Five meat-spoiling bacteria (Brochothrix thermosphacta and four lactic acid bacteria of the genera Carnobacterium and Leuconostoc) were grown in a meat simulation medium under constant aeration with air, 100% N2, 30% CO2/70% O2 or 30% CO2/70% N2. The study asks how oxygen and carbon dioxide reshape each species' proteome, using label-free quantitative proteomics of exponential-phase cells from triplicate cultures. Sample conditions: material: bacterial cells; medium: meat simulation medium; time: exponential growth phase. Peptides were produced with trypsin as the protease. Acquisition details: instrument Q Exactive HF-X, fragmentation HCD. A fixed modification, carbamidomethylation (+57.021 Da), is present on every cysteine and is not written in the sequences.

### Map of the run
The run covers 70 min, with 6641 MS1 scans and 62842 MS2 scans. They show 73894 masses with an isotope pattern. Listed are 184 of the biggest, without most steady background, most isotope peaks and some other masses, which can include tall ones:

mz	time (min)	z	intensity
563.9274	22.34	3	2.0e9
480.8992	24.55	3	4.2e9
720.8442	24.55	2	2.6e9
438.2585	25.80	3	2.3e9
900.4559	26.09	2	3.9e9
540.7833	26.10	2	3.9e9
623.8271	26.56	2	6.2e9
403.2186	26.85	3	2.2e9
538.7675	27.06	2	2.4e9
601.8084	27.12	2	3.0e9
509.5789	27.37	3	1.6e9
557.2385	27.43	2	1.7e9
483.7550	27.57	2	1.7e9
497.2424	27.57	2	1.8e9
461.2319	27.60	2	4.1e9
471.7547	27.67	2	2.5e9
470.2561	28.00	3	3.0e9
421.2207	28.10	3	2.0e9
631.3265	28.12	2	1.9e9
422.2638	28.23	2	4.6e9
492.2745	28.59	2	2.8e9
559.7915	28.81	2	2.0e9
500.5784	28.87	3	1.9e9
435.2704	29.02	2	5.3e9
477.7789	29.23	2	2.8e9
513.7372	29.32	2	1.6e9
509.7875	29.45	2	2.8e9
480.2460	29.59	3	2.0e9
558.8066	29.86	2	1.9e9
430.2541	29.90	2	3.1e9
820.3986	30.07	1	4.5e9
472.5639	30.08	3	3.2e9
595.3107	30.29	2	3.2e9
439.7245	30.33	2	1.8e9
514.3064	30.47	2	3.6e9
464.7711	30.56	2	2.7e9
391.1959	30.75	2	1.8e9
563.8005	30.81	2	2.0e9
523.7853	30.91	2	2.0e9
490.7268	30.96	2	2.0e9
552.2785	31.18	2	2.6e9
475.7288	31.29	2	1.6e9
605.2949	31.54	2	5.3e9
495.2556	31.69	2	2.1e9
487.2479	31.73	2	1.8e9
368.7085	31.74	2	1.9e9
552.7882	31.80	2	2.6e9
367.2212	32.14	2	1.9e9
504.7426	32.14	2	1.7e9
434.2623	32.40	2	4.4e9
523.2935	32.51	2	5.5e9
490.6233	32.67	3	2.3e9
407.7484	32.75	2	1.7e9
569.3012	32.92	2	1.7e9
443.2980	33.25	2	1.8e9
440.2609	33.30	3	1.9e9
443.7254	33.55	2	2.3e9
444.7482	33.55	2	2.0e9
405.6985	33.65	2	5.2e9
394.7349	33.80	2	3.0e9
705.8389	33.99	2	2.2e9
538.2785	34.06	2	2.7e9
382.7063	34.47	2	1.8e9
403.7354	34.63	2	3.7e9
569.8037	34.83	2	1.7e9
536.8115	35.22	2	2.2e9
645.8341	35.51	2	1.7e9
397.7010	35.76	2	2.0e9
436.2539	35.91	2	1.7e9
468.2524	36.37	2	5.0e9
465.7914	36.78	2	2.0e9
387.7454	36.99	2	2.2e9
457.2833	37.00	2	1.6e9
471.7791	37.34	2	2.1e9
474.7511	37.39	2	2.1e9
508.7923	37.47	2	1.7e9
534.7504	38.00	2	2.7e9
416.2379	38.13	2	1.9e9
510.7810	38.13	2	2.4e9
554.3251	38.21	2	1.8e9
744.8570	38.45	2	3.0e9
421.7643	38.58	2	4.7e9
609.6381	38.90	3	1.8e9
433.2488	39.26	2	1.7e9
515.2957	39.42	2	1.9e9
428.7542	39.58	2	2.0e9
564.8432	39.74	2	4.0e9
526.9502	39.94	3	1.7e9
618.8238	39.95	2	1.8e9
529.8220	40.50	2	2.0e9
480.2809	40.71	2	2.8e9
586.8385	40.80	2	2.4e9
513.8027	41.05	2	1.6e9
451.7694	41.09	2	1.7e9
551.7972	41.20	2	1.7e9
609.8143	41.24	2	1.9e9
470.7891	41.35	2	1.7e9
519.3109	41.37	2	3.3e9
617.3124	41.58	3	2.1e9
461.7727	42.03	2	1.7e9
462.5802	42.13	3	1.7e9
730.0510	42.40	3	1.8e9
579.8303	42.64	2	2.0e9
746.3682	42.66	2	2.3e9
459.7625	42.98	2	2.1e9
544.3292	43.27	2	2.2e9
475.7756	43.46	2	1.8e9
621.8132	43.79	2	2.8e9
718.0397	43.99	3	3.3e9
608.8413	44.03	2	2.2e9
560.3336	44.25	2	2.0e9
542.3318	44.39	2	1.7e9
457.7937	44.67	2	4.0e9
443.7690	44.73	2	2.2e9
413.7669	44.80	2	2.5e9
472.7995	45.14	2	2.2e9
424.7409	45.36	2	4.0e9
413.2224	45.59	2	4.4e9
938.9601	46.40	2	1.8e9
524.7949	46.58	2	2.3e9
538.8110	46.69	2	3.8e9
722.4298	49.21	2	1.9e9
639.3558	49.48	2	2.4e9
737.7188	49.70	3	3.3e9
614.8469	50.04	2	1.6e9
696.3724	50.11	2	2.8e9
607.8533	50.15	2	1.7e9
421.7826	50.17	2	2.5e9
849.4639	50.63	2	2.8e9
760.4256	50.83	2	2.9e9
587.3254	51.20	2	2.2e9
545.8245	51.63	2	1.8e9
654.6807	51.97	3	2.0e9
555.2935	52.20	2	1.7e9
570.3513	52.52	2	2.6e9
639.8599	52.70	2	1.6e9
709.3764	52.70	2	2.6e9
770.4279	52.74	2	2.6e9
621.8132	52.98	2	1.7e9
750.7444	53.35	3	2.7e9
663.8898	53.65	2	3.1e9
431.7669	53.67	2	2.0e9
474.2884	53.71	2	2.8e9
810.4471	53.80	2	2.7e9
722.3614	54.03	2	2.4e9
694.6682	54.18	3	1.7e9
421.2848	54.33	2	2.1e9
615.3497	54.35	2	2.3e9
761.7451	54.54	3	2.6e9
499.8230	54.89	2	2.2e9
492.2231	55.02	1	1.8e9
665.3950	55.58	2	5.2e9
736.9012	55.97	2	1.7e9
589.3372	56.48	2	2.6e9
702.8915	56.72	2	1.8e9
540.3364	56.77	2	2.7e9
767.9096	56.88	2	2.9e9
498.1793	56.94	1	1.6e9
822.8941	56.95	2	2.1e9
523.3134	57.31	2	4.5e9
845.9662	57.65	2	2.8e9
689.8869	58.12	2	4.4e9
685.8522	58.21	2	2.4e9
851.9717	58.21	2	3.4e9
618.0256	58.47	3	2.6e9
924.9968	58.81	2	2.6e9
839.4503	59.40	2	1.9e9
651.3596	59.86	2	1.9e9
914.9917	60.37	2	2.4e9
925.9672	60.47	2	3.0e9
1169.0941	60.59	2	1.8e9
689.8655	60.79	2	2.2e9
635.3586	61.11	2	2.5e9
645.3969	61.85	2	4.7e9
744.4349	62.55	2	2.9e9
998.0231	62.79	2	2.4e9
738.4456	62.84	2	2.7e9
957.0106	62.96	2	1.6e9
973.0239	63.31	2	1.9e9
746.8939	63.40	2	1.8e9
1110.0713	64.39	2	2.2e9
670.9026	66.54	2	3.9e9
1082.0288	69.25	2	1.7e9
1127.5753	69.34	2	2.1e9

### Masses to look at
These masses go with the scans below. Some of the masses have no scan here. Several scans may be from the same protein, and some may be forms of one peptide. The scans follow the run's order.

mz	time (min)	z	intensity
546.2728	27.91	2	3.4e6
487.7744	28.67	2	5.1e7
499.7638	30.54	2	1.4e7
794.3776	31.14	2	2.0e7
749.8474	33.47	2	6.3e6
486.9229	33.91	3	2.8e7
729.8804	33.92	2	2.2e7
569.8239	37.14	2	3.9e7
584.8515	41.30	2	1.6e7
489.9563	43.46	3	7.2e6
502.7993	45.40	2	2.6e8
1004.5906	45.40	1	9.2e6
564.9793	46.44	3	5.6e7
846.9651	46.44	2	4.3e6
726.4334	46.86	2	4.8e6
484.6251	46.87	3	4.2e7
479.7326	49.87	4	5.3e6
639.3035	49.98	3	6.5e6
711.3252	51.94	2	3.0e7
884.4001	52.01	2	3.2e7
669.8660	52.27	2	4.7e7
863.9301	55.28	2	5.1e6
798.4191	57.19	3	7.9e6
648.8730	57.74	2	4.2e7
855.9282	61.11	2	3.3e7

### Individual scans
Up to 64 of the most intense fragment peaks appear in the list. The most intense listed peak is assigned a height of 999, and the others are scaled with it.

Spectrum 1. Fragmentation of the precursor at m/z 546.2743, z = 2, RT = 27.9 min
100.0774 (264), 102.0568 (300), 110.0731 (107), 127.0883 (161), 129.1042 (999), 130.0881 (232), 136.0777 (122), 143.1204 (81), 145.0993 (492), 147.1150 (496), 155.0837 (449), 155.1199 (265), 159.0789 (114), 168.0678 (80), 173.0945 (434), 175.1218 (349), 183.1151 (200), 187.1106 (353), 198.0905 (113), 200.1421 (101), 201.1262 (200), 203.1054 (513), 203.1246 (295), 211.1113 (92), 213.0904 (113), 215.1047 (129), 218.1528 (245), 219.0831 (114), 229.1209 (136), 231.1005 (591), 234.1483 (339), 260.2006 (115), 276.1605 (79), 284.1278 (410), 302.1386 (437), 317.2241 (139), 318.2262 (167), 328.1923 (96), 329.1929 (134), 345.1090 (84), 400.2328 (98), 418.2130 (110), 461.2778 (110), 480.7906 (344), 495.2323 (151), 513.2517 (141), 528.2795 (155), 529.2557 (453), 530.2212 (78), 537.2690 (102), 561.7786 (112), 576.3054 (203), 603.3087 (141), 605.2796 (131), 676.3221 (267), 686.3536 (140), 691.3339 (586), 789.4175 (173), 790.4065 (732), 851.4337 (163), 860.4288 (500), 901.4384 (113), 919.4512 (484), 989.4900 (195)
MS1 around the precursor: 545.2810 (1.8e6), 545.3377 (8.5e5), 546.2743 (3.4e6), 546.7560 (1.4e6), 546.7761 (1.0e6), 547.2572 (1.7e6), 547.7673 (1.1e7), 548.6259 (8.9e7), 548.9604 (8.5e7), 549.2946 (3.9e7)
Peak assignments: y1 at 147.12, y2 at 234.15, y4 at 461.28, y5 at 576.31, y6 at 691.33, y7 at 790.41, y8 at 919.45, b2 at 173.09, b3 at 302.14, y1-H2O at 129.10, y1-NH3 at 130.09, y8-H2O at 901.44, b2-H2O at 155.08, b3-H2O at 284.13, a2 at 145.10, prec-H2O++ at 537.27, int DDN at 345.11, immonium E at 102.06
Candidates, best first: {"ATEVDDNISK": 0.99}

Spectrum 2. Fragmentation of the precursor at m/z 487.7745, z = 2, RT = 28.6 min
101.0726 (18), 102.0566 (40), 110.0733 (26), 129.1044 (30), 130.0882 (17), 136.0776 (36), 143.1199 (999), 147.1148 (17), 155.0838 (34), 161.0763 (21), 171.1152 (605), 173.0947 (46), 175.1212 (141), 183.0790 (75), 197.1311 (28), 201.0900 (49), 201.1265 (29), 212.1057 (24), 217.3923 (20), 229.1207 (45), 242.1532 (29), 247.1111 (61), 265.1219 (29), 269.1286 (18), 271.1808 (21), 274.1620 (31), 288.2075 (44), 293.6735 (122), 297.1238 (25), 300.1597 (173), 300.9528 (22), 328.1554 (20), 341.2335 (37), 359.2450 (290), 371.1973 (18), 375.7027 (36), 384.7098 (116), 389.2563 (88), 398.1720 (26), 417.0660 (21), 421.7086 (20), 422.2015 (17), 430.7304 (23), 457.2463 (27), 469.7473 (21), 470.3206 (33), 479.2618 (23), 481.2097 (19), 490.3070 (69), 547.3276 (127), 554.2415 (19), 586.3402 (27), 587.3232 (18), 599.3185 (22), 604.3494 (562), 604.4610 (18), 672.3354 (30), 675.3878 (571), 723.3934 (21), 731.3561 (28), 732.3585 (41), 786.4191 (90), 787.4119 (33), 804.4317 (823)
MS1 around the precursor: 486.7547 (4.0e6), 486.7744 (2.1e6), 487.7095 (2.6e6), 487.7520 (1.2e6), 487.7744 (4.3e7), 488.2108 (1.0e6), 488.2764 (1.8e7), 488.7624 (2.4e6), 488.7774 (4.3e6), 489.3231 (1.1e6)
Peak assignments: y1 at 175.12, y2 at 288.21, y3 at 389.26, y4 at 490.31, y5 at 547.33, y6 at 604.35, y7 at 675.39, y8 at 804.43, b2 at 171.12, b3 at 300.16, b4 at 371.20, y2-NH3 at 271.18, y6-H2O at 586.34, y6-NH3 at 587.32, y6-H2O++ at 293.67, y8-H2O at 786.42, y8-NH3 at 787.41, a2 at 143.12, prec-NH3++ at 479.26, int EA-CO at 173.09, int EA-H2O at 183.08, int EA at 201.09, int VE-CO at 201.13, int VE at 229.12, immonium E at 102.06
Candidates, best first: {"AVEAGGTTIR": 0.99}

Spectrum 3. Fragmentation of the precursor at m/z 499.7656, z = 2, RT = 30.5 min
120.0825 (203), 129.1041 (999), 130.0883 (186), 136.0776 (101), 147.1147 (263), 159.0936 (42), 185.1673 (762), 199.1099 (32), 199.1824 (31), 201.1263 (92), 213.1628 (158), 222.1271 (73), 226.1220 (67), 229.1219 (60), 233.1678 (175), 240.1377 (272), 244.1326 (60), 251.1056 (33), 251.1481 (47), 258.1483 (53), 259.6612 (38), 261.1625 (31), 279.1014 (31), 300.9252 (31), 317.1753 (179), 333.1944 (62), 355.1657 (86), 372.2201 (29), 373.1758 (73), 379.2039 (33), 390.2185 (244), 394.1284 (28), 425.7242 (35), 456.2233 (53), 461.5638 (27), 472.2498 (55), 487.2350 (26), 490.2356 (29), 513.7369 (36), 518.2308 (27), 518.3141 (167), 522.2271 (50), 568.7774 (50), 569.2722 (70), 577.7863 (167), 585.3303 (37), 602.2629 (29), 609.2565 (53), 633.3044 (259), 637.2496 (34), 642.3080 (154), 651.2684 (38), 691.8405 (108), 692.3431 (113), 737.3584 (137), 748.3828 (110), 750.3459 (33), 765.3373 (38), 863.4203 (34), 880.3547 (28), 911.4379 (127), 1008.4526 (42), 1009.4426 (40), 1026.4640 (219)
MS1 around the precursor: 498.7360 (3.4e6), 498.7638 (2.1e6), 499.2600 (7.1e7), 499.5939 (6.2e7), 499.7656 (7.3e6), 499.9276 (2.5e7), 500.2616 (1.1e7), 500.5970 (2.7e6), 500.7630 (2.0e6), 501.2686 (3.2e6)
Peak assignments: y1 at 147.11, y3 at 379.20, y5 at 609.26, y6 at 737.36, y7++ at 425.72, b2 at 261.16, b6 at 750.35, y1-H2O at 129.10, y1-NH3 at 130.09, b4-NH3++ at 244.13, a2 at 233.17, immonium F at 120.08
Candidates, best first: {"FLKDDMTK picked at isotope +1": 0.90}

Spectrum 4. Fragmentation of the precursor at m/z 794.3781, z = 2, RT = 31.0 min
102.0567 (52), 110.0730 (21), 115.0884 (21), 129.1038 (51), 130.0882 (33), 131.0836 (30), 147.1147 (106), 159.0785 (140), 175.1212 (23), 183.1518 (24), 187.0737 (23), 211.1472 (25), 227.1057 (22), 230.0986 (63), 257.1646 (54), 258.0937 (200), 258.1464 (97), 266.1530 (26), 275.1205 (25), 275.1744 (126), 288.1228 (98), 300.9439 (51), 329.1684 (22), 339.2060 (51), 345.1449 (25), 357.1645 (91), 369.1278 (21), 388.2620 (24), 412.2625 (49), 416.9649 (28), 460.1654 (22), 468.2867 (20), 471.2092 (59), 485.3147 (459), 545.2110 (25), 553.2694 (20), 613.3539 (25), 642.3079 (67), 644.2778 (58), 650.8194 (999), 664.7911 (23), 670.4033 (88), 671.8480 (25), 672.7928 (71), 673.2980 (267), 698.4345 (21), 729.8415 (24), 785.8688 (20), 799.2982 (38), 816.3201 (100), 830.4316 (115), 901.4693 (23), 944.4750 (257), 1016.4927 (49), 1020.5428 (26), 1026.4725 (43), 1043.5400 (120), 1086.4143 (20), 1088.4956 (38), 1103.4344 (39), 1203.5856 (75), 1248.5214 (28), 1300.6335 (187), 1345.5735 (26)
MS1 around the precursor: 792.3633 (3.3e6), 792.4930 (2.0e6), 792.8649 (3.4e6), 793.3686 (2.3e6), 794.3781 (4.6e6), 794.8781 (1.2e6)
Peak assignments: y1 at 147.11, y2 at 275.17, y3 at 388.26, y4 at 485.31, y6 at 670.40, y7 at 830.43, y8 at 944.48, y9 at 1043.54, y10 at 1203.59, y11 at 1300.63, y11++ at 650.82, b2 at 159.08, b3 at 288.12, b5 at 545.21, b6 at 644.28, b10 at 1103.43, y1-H2O at 129.10, y1-NH3 at 130.09, y2-H2O at 257.16, y2-NH3 at 258.15, y4-NH3 at 468.29, y11-NH3++ at 642.31, b10-NH3 at 1086.41, a2 at 131.08, prec-NH3++ at 785.87, int PI-CO at 183.15, int GE at 187.07, int PI at 211.15, int EP at 227.11, int PC-CO at 230.10, int PC at 258.09, int QPI at 339.21, int PCV at 357.16, int NCGQ at 460.17, int PCVN at 471.21, immonium E at 102.06
Candidates, best first: {"TGEPCVNCGQPIQK": 0.99}

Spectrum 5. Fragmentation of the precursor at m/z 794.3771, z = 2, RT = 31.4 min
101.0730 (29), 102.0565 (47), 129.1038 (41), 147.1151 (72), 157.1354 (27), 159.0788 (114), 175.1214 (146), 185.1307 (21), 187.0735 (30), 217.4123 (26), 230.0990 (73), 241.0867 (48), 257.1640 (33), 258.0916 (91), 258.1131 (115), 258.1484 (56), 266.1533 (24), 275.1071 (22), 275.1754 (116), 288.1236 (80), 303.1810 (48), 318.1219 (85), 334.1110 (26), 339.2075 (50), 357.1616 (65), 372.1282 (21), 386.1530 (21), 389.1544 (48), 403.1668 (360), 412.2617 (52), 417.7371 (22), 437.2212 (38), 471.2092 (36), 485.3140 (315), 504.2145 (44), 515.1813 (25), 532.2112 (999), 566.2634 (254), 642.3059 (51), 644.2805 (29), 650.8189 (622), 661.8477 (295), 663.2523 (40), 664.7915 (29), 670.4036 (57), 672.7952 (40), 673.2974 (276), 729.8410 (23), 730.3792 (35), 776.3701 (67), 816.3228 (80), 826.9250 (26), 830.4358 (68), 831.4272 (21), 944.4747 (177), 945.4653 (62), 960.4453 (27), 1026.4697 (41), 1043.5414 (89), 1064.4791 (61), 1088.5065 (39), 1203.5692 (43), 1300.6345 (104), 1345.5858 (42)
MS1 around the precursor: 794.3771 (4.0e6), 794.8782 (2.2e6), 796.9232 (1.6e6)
Same precursor as scan 4 and at about the same time. The peaks in common include that scan's y4, y6, y7, y8, y9, y10, y11 and y11++.
Peak assignments: y1 at 147.12, y2 at 275.18, y4 at 485.31, y6 at 670.40, y7 at 830.44, y8 at 944.47, y9 at 1043.54, y10 at 1203.57, y11 at 1300.63, y11++ at 650.82, b2 at 159.08, b3 at 288.12, b6 at 644.28, y1-H2O at 129.10, y2-H2O at 257.16, y2-NH3 at 258.15, y11-NH3++ at 642.31, int QPI at 339.21, int PCV at 357.16, int PCVN at 471.21, immonium Q at 101.07, immonium E at 102.06
Candidates, best first: {"TGEPCVNCGQPIQK": 0.99}

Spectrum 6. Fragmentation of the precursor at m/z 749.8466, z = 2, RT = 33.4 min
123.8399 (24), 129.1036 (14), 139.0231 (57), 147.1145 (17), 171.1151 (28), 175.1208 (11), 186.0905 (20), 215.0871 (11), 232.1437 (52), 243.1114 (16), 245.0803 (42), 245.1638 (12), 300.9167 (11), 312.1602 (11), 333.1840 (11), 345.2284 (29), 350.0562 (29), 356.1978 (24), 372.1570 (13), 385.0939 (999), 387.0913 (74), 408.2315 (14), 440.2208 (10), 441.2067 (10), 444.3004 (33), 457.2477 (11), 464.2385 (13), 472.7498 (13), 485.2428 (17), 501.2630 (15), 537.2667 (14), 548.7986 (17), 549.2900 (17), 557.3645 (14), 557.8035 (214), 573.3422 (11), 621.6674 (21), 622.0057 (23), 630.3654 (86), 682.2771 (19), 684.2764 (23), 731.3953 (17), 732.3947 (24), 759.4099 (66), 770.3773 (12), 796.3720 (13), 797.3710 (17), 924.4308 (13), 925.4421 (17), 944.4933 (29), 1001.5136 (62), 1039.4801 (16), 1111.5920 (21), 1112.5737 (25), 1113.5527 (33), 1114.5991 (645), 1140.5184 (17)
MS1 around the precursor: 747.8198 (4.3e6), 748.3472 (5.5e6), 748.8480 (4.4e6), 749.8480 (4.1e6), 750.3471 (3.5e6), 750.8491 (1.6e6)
Peak assignments: none
Candidates, best first: unknown

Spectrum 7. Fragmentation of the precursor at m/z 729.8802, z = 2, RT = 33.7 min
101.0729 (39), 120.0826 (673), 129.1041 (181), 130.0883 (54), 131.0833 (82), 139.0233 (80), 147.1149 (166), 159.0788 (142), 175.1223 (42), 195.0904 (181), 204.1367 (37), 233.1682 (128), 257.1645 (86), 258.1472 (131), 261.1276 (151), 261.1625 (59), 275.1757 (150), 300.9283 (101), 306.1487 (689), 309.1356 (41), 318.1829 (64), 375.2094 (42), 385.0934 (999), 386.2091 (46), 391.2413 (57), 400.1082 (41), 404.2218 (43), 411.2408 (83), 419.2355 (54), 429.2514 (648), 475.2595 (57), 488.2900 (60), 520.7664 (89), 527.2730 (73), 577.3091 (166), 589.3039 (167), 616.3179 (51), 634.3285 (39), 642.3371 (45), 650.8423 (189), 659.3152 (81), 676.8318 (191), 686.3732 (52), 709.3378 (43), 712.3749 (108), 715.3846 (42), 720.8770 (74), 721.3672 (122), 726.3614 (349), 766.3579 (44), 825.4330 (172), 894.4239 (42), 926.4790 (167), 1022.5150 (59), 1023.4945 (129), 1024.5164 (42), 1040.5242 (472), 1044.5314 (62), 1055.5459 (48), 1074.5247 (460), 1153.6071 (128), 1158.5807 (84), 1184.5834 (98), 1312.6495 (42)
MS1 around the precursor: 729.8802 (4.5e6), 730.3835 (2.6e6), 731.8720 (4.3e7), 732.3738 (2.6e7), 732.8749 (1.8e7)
Peak assignments: y1 at 147.11, y2 at 275.18, y3 at 404.22, y4 at 475.26, y5 at 589.30, y6 at 726.36, y7 at 825.43, y8 at 926.48, y9 at 1040.52, y9++ at 520.77, y10 at 1153.61, y10++ at 577.31, y11++ at 650.84, y12++ at 686.37, b2 at 159.08, b3 at 306.15, b4 at 419.24, b6 at 634.33, b10 at 1055.55, b11 at 1184.58, b12 at 1312.65, y1-H2O at 129.10, y1-NH3 at 130.09, y2-H2O at 257.16, y2-NH3 at 258.15, y3-H2O at 386.21, y6-NH3 at 709.34, y9-H2O at 1022.52, y9-NH3 at 1023.49, y11-NH3++ at 642.34, b6-H2O at 616.32, b7-H2O at 715.38, a2 at 131.08, a4 at 391.24, prec-H2O++ at 720.88, prec-NH3++ at 721.37, int FI-CO at 233.17, int FI at 261.16, int FIN at 375.21, immonium Q at 101.07, immonium F at 120.08
Candidates, best first: {"SAFINTVHNAEQK": 0.99}

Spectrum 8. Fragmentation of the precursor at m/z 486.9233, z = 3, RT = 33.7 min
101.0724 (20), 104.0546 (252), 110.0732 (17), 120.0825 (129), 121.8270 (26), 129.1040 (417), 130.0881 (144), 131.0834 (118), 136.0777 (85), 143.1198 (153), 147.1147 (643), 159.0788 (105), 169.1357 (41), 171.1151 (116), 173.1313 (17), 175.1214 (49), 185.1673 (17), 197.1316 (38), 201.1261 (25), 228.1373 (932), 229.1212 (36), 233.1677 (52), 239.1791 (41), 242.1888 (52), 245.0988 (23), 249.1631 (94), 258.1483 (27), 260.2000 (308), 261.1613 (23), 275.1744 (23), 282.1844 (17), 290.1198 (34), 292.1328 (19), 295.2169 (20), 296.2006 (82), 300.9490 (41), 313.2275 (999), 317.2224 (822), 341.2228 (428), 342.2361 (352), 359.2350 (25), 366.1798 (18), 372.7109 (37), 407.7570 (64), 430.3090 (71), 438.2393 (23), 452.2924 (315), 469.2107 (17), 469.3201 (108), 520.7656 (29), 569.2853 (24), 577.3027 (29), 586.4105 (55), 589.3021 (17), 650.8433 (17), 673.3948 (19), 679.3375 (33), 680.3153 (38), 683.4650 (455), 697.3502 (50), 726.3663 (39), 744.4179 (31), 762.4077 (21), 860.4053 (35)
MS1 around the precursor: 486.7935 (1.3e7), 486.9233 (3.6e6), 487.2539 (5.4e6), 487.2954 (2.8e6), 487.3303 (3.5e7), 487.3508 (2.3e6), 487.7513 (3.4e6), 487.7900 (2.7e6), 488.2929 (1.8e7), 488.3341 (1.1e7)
The same neutral mass as scan 7, at another charge and at about the same time. Shared peaks include scan 7's b2, y1, y2, y5, y6, y9++, y10++ and y11++.
Peak assignments: y1 at 147.11, y2 at 275.17, y5 at 589.30, y6 at 726.37, y9++ at 520.77, y10++ at 577.30, y11++ at 650.84, b2 at 159.08, y1-H2O at 129.10, y1-NH3 at 130.09, y2-NH3 at 258.15, a2 at 131.08, immonium Q at 101.07, immonium H at 110.07, immonium F at 120.08
Candidates, best first: {"SAFINTVHNAEQK": 0.99}

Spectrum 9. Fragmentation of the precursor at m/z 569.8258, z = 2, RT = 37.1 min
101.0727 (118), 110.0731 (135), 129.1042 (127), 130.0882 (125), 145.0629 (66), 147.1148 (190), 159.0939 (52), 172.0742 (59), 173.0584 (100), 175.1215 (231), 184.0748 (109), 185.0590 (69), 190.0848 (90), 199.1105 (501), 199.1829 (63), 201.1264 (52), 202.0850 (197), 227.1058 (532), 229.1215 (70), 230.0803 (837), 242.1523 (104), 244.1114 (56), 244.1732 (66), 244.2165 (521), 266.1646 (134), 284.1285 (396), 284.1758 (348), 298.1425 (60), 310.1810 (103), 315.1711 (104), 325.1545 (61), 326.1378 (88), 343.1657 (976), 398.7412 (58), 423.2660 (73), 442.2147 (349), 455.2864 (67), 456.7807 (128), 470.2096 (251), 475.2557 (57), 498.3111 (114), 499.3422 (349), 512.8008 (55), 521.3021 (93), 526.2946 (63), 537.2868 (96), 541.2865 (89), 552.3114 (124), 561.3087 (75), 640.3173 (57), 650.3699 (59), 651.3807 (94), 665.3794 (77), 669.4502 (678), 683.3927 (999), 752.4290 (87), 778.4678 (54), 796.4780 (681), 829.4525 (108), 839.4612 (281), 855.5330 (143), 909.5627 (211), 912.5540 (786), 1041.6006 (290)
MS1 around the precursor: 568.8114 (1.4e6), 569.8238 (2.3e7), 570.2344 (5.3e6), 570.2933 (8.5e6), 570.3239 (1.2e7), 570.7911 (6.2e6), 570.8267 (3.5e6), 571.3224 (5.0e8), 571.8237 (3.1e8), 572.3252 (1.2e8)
Peak assignments: y1 at 147.11, y2 at 284.18, y4 at 498.31, y6 at 683.39, y7 at 796.48, y7++ at 398.74, y8 at 909.56, y8++ at 455.29, y9++ at 512.80, b2 at 230.08, b3 at 343.17, y1-H2O at 129.10, y1-NH3 at 130.09, y2-H2O at 266.16, y6-H2O at 665.38, y7-H2O at 778.47, b3-H2O at 325.15, b3-NH3 at 326.14, a2 at 202.09, a3 at 315.17, prec-NH3++ at 561.31, int DL-CO at 201.13, int DL at 229.12, immonium Q at 101.07, immonium H at 110.07
Candidates, best first: {"NDLLGQTIHK": 0.90}
Likely also present: DGQSTVELYK (2+, m/z 570.29): b2 at 173.06, y2 at 310.18, y3 at 423.27, y4 at 552.31, y5 at 651.38, y6 at 752.43, y7 at 839.46

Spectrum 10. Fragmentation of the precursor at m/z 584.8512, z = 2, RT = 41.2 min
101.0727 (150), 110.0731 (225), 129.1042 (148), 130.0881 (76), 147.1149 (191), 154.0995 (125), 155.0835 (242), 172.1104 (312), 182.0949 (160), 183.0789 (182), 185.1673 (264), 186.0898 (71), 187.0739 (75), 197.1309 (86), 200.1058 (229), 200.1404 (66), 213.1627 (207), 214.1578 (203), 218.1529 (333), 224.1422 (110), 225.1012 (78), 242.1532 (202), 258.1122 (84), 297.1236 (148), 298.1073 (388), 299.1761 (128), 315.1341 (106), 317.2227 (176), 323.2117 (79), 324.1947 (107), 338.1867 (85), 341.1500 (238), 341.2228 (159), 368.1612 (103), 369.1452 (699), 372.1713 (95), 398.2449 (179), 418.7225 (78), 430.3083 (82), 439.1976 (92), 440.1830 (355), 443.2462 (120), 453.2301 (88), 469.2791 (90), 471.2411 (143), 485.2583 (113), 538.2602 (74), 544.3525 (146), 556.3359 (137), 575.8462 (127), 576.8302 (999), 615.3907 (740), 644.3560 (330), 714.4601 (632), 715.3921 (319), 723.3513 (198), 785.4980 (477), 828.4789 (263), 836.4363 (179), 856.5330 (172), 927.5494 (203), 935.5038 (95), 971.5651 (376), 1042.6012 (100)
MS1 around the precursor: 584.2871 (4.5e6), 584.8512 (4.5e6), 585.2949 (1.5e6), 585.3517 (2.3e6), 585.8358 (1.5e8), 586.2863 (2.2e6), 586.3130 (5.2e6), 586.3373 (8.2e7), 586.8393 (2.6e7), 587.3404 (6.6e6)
Peak assignments: y7 at 644.36, y8 at 715.39, y9 at 828.48, y10 at 927.55, b2 at 242.15, b3 at 341.22, b2-H2O at 224.14, b3-H2O at 323.21, b3-NH3 at 324.19, a1 at 101.07, a2 at 214.16, prec-H2O++ at 575.85
Candidates, best first: {"QLVLAGGVAANR": 0.90}
Likely also present: QADAAVANLVAK (2+, m/z 585.84): y1 at 147.11, b2 at 200.11, y2 at 218.15, b3 at 315.13, y3 at 317.22, y4 at 430.31, y5 at 544.35, y6 at 615.39, y7 at 714.46, y8 at 785.50, y9 at 856.53, y10 at 971.57, y11 at 1042.60

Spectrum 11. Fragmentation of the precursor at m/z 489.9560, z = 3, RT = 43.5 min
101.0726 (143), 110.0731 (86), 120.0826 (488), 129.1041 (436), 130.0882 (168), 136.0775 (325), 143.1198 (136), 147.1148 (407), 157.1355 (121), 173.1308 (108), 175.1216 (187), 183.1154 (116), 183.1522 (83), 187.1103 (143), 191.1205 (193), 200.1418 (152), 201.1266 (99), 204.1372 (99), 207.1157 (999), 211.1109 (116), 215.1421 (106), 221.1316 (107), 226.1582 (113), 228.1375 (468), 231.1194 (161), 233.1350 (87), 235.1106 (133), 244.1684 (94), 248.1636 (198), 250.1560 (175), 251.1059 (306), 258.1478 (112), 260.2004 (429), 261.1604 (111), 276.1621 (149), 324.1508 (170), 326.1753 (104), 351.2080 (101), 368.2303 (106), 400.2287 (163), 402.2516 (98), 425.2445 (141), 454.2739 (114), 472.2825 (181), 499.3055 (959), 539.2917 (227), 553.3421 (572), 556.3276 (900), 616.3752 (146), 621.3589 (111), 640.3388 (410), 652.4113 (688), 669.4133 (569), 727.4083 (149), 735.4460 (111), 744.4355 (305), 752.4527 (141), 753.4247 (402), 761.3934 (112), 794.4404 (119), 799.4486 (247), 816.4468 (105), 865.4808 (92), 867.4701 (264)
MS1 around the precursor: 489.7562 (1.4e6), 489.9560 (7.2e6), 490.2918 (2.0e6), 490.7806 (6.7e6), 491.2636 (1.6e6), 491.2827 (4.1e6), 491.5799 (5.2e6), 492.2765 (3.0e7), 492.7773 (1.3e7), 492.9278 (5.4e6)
Peak assignments: y1 at 175.12, y3 at 402.25, y4 at 499.31, y4++ at 250.16, y5 at 556.33, y6 at 669.41, y7 at 816.45, b2 at 226.16, b4 at 454.27, b5 at 553.34, b6 at 652.41, b7 at 799.45, b7++ at 400.23, y7-CH4SO at 752.45, b7-CH4SO at 735.45, int PID at 326.18, int PIDV at 425.24, immonium Q at 101.07
Candidates, best first: {"KPIDVVM[Oxidation]LGPQVR": 0.99}
Likely also present: INITSTFGK (2+, m/z 490.78): y1 at 147.11, y2 at 204.14, b2 at 228.14, y3 at 351.21, y5 at 539.29, y6 at 640.34, y7 at 753.42, y8 at 867.47

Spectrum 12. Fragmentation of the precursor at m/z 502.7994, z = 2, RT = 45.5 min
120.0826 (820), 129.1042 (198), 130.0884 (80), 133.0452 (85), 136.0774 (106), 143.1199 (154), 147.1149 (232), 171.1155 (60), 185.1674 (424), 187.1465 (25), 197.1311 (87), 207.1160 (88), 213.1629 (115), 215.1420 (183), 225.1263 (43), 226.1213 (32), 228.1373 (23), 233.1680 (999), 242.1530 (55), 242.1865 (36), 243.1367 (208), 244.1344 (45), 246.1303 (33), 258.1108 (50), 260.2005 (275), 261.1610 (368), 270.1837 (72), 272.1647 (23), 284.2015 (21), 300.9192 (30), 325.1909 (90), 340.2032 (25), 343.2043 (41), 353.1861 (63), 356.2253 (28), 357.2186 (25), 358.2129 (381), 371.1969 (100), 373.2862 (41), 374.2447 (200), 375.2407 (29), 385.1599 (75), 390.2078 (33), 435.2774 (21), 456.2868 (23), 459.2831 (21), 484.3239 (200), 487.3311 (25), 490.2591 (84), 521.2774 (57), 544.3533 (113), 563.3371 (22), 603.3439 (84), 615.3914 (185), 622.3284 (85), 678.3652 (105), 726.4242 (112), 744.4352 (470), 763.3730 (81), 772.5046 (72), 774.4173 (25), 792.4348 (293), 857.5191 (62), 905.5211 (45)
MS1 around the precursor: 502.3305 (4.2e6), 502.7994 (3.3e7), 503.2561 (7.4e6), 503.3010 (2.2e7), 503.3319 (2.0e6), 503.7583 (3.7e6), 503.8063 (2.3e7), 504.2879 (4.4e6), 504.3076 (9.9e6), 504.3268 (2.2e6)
Peak assignments: y1 at 147.11, y3 at 261.16, y4 at 358.21, y5 at 521.28, y6 at 622.33, y8 at 792.43, y9 at 905.52, b2 at 213.16, b3 at 270.18, b5 at 484.32, b7 at 744.44, y1-H2O at 129.10, y1-NH3 at 130.09, y3-NH3 at 244.13, y4-H2O at 340.20, y8-H2O at 774.42, b7-H2O at 726.42, a2 at 185.17, a3 at 242.19, int GLT at 272.16, int LGL at 284.20, immonium Y at 136.08
Candidates, best first: {"VLGLTYPGGK": 0.99}

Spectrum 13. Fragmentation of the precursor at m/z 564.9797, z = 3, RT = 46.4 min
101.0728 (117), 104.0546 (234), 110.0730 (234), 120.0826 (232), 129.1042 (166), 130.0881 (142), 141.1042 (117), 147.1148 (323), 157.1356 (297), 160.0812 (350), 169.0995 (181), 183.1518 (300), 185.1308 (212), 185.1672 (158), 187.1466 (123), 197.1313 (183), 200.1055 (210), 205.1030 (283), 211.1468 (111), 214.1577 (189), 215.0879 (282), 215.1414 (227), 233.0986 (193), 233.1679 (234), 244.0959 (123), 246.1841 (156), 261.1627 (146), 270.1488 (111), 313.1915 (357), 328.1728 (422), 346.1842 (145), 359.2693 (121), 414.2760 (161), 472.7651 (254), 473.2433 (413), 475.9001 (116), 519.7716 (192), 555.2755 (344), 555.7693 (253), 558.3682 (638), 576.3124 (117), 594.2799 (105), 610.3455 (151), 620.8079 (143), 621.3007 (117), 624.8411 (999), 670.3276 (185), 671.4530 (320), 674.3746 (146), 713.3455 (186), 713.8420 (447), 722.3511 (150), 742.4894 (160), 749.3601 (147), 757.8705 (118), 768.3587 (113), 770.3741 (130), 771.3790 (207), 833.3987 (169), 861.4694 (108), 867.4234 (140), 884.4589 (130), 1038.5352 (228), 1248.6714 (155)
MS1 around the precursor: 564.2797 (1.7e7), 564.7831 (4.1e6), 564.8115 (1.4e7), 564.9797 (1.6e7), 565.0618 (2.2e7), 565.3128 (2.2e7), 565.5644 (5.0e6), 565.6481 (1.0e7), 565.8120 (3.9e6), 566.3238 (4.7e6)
Peak assignments: y1 at 147.11, y4 at 414.28, y10 at 1038.54, y10++ at 519.77, y11++ at 576.31, y12 at 1248.67, y12++ at 624.84, y13++ at 674.37, b2 at 233.10, b3 at 346.18, y1-H2O at 129.10, y1-NH3 at 130.09, b2-H2O at 215.09, b3-H2O at 328.17, a2 at 205.10, immonium M at 104.05, immonium H at 110.07
Candidates, best first: {"MTLVPIGTEHEAPGIK": 0.90}
Likely also present: QITMHPGAHVGAGADAAIAQIVK (4+, m/z 564.81): y2 at 246.18, y3 at 359.27, y5 at 558.37, y6 at 671.45, y7 at 742.49

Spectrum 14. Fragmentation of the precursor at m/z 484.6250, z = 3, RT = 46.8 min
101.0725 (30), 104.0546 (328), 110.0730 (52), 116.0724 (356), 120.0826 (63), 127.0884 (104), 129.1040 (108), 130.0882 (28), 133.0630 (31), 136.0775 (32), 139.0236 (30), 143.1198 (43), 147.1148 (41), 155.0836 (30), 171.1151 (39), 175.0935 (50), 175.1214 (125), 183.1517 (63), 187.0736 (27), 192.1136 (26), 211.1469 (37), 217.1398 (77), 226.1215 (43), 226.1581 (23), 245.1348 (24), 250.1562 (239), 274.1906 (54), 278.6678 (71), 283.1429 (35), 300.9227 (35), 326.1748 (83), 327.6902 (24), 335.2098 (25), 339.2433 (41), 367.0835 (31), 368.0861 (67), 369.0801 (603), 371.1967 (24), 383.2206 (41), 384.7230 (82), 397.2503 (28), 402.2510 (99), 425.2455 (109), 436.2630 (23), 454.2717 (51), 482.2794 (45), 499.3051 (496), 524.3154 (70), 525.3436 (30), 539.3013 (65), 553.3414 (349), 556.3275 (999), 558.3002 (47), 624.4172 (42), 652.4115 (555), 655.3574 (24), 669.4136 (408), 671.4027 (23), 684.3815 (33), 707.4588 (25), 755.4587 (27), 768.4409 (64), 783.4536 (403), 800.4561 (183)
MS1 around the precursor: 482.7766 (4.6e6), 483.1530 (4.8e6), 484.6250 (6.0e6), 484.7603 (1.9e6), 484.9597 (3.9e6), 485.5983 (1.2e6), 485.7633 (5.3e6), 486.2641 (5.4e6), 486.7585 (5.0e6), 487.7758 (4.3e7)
Against scan 11, the neutral mass is about 15.99 Da lighter. Recurring here: scan 11's b5, b6, y1, y3, y4, y4++, y5 and y6. Moved by the same mass: scan 11's b7 to 783.45, y7 to 800.46.
Peak assignments: y1 at 175.12, y2 at 274.19, y3 at 402.25, y4 at 499.31, y4++ at 250.16, y5 at 556.33, y5++ at 278.67, y6 at 669.41, y6++ at 335.21, y7 at 800.46, b2 at 226.16, b3 at 339.24, b4 at 454.27, b5 at 553.34, b6 at 652.41, b7 at 783.45, y4-NH3 at 482.28, y5-NH3 at 539.30, b4-H2O at 436.26, b7-H2O++ at 383.22, a5 at 525.34, a6 at 624.42, a7 at 755.46, int GP-CO at 127.09, int LG-CO at 143.12, int GP at 155.08, int LG at 171.12, int PI-CO at 183.15, int PI at 211.15, int ML-CO at 217.14, int PQ at 226.12, int ML at 245.13, int GPQ at 283.14, int PID at 326.17, int PIDV at 425.25, int PIDVV at 524.32, int PIDVVM at 655.36, immonium Q at 101.07, immonium M at 104.05
Candidates, best first: {"KPIDVVMLGPQVR": 0.99}

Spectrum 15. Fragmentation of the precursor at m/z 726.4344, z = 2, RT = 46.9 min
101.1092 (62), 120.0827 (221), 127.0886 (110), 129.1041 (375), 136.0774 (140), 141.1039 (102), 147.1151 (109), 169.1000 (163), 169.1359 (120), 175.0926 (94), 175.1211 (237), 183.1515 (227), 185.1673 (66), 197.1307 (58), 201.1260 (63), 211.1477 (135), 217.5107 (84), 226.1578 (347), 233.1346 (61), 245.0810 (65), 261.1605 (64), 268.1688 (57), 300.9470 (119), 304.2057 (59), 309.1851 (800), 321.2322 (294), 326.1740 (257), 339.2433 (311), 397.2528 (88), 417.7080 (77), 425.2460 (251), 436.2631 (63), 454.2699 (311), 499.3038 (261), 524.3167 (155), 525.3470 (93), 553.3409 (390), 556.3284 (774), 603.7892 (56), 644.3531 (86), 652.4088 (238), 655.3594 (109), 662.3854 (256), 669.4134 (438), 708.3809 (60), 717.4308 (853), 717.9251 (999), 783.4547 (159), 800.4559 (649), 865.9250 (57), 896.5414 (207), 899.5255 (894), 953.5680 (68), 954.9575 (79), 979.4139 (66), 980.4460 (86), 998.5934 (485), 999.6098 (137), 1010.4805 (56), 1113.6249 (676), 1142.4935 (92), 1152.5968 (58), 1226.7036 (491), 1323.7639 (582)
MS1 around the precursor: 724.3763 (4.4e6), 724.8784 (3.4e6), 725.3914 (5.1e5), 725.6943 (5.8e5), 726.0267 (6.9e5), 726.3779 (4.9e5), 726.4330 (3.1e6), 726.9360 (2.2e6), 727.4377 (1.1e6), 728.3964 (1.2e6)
Same neutral mass as scan 14, at another charge and at about the same time. Recurring here: that scan's b5, b6, b7, y1, y4, y5, y6 and y7.
Peak assignments: y1 at 175.12, y4 at 499.30, y5 at 556.33, y6 at 669.41, y7 at 800.46, y8 at 899.53, y9 at 998.59, y10 at 1113.62, y11 at 1226.70, y12 at 1323.76, y12++ at 662.39, b2 at 226.16, b3 at 339.24, b4 at 454.27, b5 at 553.34, b6 at 652.41, b7 at 783.45, b8 at 896.54, b9 at 953.57, b3-H2O at 321.23, b4-H2O at 436.26, a1 at 101.11, a5 at 525.35, prec-H2O++ at 717.43, prec-NH3++ at 717.93, int PI-CO at 183.15, int PI at 211.15, int LGP at 268.17, int PID at 326.17, int PIDV at 425.25, int PIDVV at 524.32, int PIDVVM at 655.36
Candidates, best first: {"KPIDVVMLGPQVR": 0.99}

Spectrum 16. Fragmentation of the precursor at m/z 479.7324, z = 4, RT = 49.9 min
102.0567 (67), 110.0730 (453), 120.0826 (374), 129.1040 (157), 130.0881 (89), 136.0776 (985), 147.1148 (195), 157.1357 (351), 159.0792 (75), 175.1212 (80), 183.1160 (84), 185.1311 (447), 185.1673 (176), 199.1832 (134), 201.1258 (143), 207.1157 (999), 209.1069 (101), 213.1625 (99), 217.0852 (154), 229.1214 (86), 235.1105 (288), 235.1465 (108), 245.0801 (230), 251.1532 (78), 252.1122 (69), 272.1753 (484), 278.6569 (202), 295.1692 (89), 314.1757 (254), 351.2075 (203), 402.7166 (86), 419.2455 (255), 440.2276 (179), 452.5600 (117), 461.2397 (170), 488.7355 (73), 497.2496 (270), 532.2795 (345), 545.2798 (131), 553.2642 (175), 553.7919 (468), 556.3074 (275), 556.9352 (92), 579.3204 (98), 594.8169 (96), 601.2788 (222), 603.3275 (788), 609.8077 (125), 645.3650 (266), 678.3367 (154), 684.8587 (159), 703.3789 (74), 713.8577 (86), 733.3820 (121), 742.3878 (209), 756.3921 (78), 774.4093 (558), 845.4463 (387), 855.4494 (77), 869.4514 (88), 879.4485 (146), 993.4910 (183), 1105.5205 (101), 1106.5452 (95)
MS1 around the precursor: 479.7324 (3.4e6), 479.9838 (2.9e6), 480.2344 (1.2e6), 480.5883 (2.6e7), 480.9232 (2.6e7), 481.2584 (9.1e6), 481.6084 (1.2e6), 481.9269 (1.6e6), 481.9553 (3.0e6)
Peak assignments: y1 at 175.12, y2 at 272.18, y3 at 419.25, y4 at 556.31, y4++ at 278.66, y5 at 703.38, y6++ at 402.72, y9 at 1105.52, y9++ at 553.26, y10++ at 609.81, y11++ at 678.34, y11+++ at 452.56, y12++ at 713.86, y15+++ at 601.28, b2 at 229.12, a2 at 201.13, immonium E at 102.06, immonium H at 110.07, immonium F at 120.08
Candidates, best first: {"IDEMAHLGEDTFHFPR picked at isotope +1": 0.99}

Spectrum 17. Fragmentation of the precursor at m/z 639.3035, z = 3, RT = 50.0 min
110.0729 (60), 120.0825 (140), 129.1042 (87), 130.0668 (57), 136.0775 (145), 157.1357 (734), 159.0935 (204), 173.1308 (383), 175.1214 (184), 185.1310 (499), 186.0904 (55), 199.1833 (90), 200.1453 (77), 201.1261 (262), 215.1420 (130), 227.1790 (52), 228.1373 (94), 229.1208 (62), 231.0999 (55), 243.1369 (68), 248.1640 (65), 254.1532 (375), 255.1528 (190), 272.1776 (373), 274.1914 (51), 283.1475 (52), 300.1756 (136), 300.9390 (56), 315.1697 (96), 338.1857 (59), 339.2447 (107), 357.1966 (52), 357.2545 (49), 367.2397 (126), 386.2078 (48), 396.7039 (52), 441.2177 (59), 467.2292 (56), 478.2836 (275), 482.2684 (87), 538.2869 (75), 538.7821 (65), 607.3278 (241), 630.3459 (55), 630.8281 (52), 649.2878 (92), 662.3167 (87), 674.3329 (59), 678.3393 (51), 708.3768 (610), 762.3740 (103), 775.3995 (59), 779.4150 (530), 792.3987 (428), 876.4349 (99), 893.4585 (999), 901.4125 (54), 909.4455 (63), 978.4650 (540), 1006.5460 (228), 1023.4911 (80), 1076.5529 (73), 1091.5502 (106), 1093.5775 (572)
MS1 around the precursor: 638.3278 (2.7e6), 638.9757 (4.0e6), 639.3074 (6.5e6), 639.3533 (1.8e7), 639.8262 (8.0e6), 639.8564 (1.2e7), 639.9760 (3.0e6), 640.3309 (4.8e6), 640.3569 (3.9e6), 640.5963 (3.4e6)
Peak assignments: none
Candidates, best first: no peptide assigned

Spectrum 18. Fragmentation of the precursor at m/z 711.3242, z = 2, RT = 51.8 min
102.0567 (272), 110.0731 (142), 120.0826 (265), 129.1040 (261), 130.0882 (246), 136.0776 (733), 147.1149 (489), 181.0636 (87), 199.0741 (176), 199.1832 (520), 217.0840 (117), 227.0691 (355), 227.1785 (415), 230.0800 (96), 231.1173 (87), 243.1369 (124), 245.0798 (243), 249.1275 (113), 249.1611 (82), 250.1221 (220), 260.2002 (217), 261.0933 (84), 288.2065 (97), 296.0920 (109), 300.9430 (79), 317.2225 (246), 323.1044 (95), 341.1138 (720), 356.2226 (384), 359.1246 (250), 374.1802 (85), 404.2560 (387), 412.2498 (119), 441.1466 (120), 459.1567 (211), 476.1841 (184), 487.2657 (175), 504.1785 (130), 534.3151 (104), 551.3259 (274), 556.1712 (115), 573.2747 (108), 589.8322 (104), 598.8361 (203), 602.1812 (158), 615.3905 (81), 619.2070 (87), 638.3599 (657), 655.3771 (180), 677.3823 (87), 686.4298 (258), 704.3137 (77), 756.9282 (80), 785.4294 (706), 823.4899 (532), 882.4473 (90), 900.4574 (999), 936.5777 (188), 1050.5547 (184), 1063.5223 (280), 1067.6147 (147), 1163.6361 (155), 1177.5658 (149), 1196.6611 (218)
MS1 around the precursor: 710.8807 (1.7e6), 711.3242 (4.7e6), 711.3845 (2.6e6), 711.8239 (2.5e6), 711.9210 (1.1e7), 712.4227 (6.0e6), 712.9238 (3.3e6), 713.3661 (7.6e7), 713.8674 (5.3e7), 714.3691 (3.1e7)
Peak assignments: y1 at 147.11, y2 at 260.20, y3 at 317.22, y4 at 404.26, y5 at 551.33, y6 at 638.36, y7 at 785.43, y8 at 900.46, y9 at 1063.52, y10 at 1177.57, b2 at 245.08, b3 at 359.12, y1-H2O at 129.10, y1-NH3 at 130.09, y8-H2O at 882.45, b2-H2O at 227.07, b3-H2O at 341.11, b4-H2O at 504.18, b5-H2O at 619.21, a1 at 102.06, a2 at 217.08, int DN at 230.08, immonium F at 120.08, immonium Y at 136.08
Candidates, best first: {"EDNYDFSFSGLK": 0.99}

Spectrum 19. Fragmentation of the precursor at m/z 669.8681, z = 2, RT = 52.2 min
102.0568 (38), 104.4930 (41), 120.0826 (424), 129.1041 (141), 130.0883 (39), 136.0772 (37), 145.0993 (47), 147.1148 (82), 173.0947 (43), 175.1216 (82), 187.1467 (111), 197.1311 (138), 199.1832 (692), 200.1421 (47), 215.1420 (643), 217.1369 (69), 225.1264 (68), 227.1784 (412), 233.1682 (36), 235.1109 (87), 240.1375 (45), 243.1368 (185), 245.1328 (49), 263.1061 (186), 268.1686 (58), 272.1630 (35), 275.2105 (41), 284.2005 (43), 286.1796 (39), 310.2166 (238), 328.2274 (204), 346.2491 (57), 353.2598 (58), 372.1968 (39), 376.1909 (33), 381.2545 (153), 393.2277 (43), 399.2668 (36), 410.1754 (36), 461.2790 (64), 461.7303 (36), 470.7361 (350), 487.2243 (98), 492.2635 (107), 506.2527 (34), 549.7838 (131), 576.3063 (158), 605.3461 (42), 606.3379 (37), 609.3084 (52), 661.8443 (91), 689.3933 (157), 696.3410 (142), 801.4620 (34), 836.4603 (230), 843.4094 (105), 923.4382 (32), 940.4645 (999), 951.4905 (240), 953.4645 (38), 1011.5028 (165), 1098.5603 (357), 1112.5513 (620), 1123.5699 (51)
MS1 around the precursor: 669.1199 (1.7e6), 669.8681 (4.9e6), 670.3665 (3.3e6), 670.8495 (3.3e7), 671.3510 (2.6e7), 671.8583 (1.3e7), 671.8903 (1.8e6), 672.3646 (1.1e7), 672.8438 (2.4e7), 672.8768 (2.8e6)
Peak assignments: y1 at 175.12, y3 at 393.23, y5 at 609.31, y6 at 696.34, y7 at 843.41, y8 at 940.46, y8++ at 470.74, y9 at 1011.50, y9++ at 506.25, y10 at 1112.55, b2 at 227.18, b3 at 328.23, b4 at 399.27, y8-NH3 at 923.44, y8-H2O++ at 461.73, b3-H2O at 310.22, b4-H2O at 381.25, a2 at 199.18, int TA-CO at 145.10, int TA at 173.09, int IT-CO at 187.15, int IT-H2O at 197.13, int IT at 215.14, int PF-CO at 217.14, int FS at 235.11, int PF at 245.13, int ITA-H2O at 268.17, int ITA at 286.18, immonium E at 102.06, immonium F at 120.08
Candidates, best first: {"IITAPFSSEAFR": 0.99}

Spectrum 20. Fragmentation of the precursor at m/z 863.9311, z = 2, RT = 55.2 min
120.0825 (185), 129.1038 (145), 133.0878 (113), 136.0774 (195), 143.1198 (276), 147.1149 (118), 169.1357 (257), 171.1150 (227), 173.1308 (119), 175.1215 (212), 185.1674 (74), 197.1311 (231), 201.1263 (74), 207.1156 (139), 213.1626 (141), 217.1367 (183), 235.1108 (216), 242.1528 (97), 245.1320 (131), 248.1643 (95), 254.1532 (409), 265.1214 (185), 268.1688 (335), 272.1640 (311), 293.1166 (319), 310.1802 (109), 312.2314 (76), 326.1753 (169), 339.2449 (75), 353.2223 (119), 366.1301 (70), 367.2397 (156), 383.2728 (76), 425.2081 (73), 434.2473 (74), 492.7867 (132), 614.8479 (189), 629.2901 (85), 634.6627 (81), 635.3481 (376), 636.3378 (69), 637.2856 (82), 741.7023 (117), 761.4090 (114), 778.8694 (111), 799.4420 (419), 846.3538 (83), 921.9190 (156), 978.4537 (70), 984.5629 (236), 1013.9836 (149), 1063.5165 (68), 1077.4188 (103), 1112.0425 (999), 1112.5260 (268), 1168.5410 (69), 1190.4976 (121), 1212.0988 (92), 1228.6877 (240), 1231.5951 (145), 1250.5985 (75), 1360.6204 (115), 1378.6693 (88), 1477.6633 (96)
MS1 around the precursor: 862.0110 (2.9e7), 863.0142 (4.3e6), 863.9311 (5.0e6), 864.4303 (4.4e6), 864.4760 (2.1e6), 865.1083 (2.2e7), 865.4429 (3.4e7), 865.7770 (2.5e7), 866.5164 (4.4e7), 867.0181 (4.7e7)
Peak assignments: y1 at 147.11, y5 at 629.29, y9 at 1077.42, y10 at 1190.50, y12 at 1360.62, y14++ at 778.87, b2 at 171.12, b3 at 268.17, b4 at 367.24, y1-H2O at 129.10, a2 at 143.12, a4 at 339.24, immonium Y at 136.08
Candidates, best first: {"GIPVAVIDM[Oxidation]ADYGMMK": 0.85}

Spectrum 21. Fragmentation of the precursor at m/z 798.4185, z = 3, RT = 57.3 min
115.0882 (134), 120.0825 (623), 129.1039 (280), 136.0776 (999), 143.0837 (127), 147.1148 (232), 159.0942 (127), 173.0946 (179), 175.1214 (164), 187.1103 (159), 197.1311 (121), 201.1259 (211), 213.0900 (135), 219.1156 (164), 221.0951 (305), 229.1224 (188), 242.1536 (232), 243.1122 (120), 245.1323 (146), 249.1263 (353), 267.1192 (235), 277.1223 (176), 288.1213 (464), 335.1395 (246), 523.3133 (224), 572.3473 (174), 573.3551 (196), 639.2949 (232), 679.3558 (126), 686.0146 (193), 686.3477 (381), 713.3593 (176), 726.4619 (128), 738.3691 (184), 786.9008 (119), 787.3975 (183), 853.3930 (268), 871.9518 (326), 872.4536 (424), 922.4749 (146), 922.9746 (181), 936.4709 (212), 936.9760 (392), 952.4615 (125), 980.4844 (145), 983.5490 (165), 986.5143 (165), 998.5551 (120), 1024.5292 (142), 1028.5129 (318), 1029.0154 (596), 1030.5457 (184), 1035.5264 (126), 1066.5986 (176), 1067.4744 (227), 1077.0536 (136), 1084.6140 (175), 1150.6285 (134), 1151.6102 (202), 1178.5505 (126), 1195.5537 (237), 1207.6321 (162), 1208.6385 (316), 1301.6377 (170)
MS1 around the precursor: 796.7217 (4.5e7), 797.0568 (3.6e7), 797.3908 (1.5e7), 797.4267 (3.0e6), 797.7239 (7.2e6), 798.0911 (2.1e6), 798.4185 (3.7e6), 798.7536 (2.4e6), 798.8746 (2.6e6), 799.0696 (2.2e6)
Peak assignments: y1 at 175.12, y4 at 639.29, y5 at 738.37, y6 at 853.39, y7 at 952.46, y9 at 1195.55, b7 at 726.46, b11 at 1084.61, b11-H2O at 1066.60, immonium Y at 136.08, immonium W at 159.09
Candidates, best first: {"KGLTNLVEGATIQDVDVYWDR picked at isotope +1": 0.98}

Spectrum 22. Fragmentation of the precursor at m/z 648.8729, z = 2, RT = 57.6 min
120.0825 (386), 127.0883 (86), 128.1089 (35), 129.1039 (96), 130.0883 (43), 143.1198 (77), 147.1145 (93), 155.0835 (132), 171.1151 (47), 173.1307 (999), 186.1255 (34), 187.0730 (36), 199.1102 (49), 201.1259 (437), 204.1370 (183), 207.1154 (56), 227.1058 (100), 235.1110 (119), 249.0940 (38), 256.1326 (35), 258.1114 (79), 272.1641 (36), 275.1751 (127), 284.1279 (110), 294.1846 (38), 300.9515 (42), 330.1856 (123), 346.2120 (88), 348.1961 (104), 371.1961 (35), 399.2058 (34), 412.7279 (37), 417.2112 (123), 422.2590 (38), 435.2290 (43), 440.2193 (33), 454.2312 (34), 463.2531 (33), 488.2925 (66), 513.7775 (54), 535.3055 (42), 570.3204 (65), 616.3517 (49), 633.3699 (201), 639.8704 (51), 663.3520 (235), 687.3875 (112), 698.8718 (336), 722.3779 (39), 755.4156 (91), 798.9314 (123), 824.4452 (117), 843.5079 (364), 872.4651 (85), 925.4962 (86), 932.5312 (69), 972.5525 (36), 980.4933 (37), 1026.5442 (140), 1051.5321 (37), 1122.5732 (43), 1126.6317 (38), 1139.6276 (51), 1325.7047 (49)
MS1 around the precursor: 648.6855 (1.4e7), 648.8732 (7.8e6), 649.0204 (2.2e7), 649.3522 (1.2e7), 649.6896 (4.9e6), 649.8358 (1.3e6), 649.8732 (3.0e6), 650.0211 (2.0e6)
Peak assignments: y1 at 147.11, y2 at 294.18, y5 at 633.37, y7 at 843.51, y7++ at 422.26, y8 at 972.55, y9++ at 535.31, y10 at 1126.63, b2 at 171.12, b5 at 454.23, y1-H2O at 129.10, y1-NH3 at 130.09, b9-H2O at 872.47, a2 at 143.12, prec-H2O++ at 639.87, int GPE at 284.13, immonium F at 120.08
Candidates, best first: {"GLGPEPIPELFK": 0.99}
Likely also present: SIFSIAGEITTHAQAAAAGK (3+, m/z 648.69): b2 at 201.13, y2 at 204.14, y3 at 275.18, y4 at 346.21, b3 at 348.20, b4 at 435.23, y6 at 488.29, y7 at 616.35, y8 at 687.39, y9 at 824.45, y10 at 925.50, y11 at 1026.54, y12 at 1139.63, y14 at 1325.70

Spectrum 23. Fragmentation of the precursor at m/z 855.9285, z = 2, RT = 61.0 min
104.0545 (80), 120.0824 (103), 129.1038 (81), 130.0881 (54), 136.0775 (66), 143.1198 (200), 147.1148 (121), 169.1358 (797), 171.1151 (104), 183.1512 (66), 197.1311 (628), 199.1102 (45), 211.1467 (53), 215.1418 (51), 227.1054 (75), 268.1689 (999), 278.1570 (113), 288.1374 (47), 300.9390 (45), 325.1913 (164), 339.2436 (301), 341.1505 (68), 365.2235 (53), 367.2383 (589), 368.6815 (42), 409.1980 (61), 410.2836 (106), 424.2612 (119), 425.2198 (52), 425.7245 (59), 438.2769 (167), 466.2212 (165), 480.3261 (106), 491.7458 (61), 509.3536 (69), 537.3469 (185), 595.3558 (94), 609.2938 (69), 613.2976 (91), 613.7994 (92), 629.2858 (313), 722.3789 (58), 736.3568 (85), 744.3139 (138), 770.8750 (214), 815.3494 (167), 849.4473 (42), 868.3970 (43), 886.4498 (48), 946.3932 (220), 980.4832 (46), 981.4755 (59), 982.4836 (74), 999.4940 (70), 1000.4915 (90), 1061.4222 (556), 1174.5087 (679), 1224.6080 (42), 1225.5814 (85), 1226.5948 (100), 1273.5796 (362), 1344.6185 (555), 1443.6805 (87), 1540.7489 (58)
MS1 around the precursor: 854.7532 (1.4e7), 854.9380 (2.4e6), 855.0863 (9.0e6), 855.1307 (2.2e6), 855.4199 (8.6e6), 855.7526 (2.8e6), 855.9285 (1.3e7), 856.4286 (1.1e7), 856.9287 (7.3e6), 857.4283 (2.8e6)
Relative to scan 20, this peptide measures about 16.01 Da lighter. The peaks in common include that scan's b2, b3, b4, y1 and y5. Moved by the same mass, divided by the ion's charge: that scan's y9 to 1061.42, y10 to 1174.51, y12 to 1344.62, y14++ to 770.88.
Peak assignments: y1 at 147.11, y2 at 278.16, y3 at 409.20, y4 at 466.22, y5 at 629.29, y6 at 744.31, y7 at 815.35, y8 at 946.39, y9 at 1061.42, y10 at 1174.51, y11 at 1273.58, y12 at 1344.62, y13 at 1443.68, y14 at 1540.75, y14++ at 770.88, b2 at 171.12, b3 at 268.17, b4 at 367.24, b5 at 438.28, b6 at 537.35, y1-H2O at 129.10, y1-NH3 at 130.09, a2 at 143.12, a4 at 339.24, a5 at 410.28, a6 at 509.35, int PV-CO at 169.14, int PV at 197.13, int PVAVI at 480.33, int PVAVID at 595.36, immonium M at 104.05, immonium Y at 136.08
Candidates, best first: {"GIPVAVIDMADYGMMK": 0.99}
Likely also present: LPLDCHLMIENPENYIEDFAK (3+, m/z 854.41): b2 at 211.15, y3 at 365.22, y5 at 609.29, y6 at 722.38, b6 at 736.36, b8 at 980.48, y8 at 999.49, y10 at 1225.58

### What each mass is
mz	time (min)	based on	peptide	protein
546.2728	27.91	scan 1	ATEVDDNISK	PTS sugar transporter subunit IIB (A0AAW9JWH6)
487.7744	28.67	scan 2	AVEAGGTTIR	mutM
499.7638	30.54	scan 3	FLKDDMTK picked at isotope +1	PTS sugar transporter subunit IIB (A0AAW9JWH6)
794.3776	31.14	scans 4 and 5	TGEPCVNCGQPIQK	mutM
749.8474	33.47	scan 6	unlabelled	-
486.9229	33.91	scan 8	SAFINTVHNAEQK	tsaD
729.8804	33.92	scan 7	SAFINTVHNAEQK	tsaD
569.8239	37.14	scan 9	NDLLGQTIHK	mutM
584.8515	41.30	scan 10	QLVLAGGVAANR	tsaD
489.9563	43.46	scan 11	KPIDVVM[Oxidation]LGPQVR	PTS sugar transporter subunit IIB (A0AAW9JWH6)
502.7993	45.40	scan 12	VLGLTYPGGK	tsaD
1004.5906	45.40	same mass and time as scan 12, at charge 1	VLGLTYPGGK	tsaD
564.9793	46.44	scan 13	MTLVPIGTEHEAPGIK	mutM
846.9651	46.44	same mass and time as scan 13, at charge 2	MTLVPIGTEHEAPGIK	mutM
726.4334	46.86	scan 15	KPIDVVMLGPQVR	PTS sugar transporter subunit IIB (A0AAW9JWH6)
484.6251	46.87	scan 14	KPIDVVMLGPQVR	PTS sugar transporter subunit IIB (A0AAW9JWH6)
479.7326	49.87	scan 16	IDEMAHLGEDTFHFPR picked at isotope +1	tsaD
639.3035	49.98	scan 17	unlabelled	-
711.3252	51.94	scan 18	EDNYDFSFSGLK	tsaD
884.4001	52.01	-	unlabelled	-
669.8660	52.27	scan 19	IITAPFSSEAFR	mutM
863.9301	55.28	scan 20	GIPVAVIDM[Oxidation]ADYGMMK	PTS sugar transporter subunit IIB (A0AAW9JWH6)
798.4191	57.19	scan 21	KGLTNLVEGATIQDVDVYWDR picked at isotope +1	mutM
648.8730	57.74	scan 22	GLGPEPIPELFK	mutM
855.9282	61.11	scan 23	GIPVAVIDMADYGMMK	PTS sugar transporter subunit IIB (A0AAW9JWH6)

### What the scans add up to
- Scans 1, 3, 11, 14, 15, 20 and 23: 4 peptides of PTS sugar transporter subunit IIB (RAK27_14995, A0AAW9JWH6). These scans cover residues 41-71 and 77-92 of its 105 residues.
- Scans 2, 4, 5, 9, 13, 19, 21 and 22: 7 peptides of Formamidopyrimidine-DNA glycosylase (mutM, A0AAW9K5T7). These scans cover residues 12-54, 117-144, 214-223 and 245-258 of its 284 residues.
- Scans 7, 8, 10, 12, 16 and 18: 5 peptides of tRNA N6-adenosine threonylcarbamoyltransferase (tsaD, A0AAW9JZ92). These scans cover residues 174-183, 185-200, 205-229 and 265-276 of its 339 residues.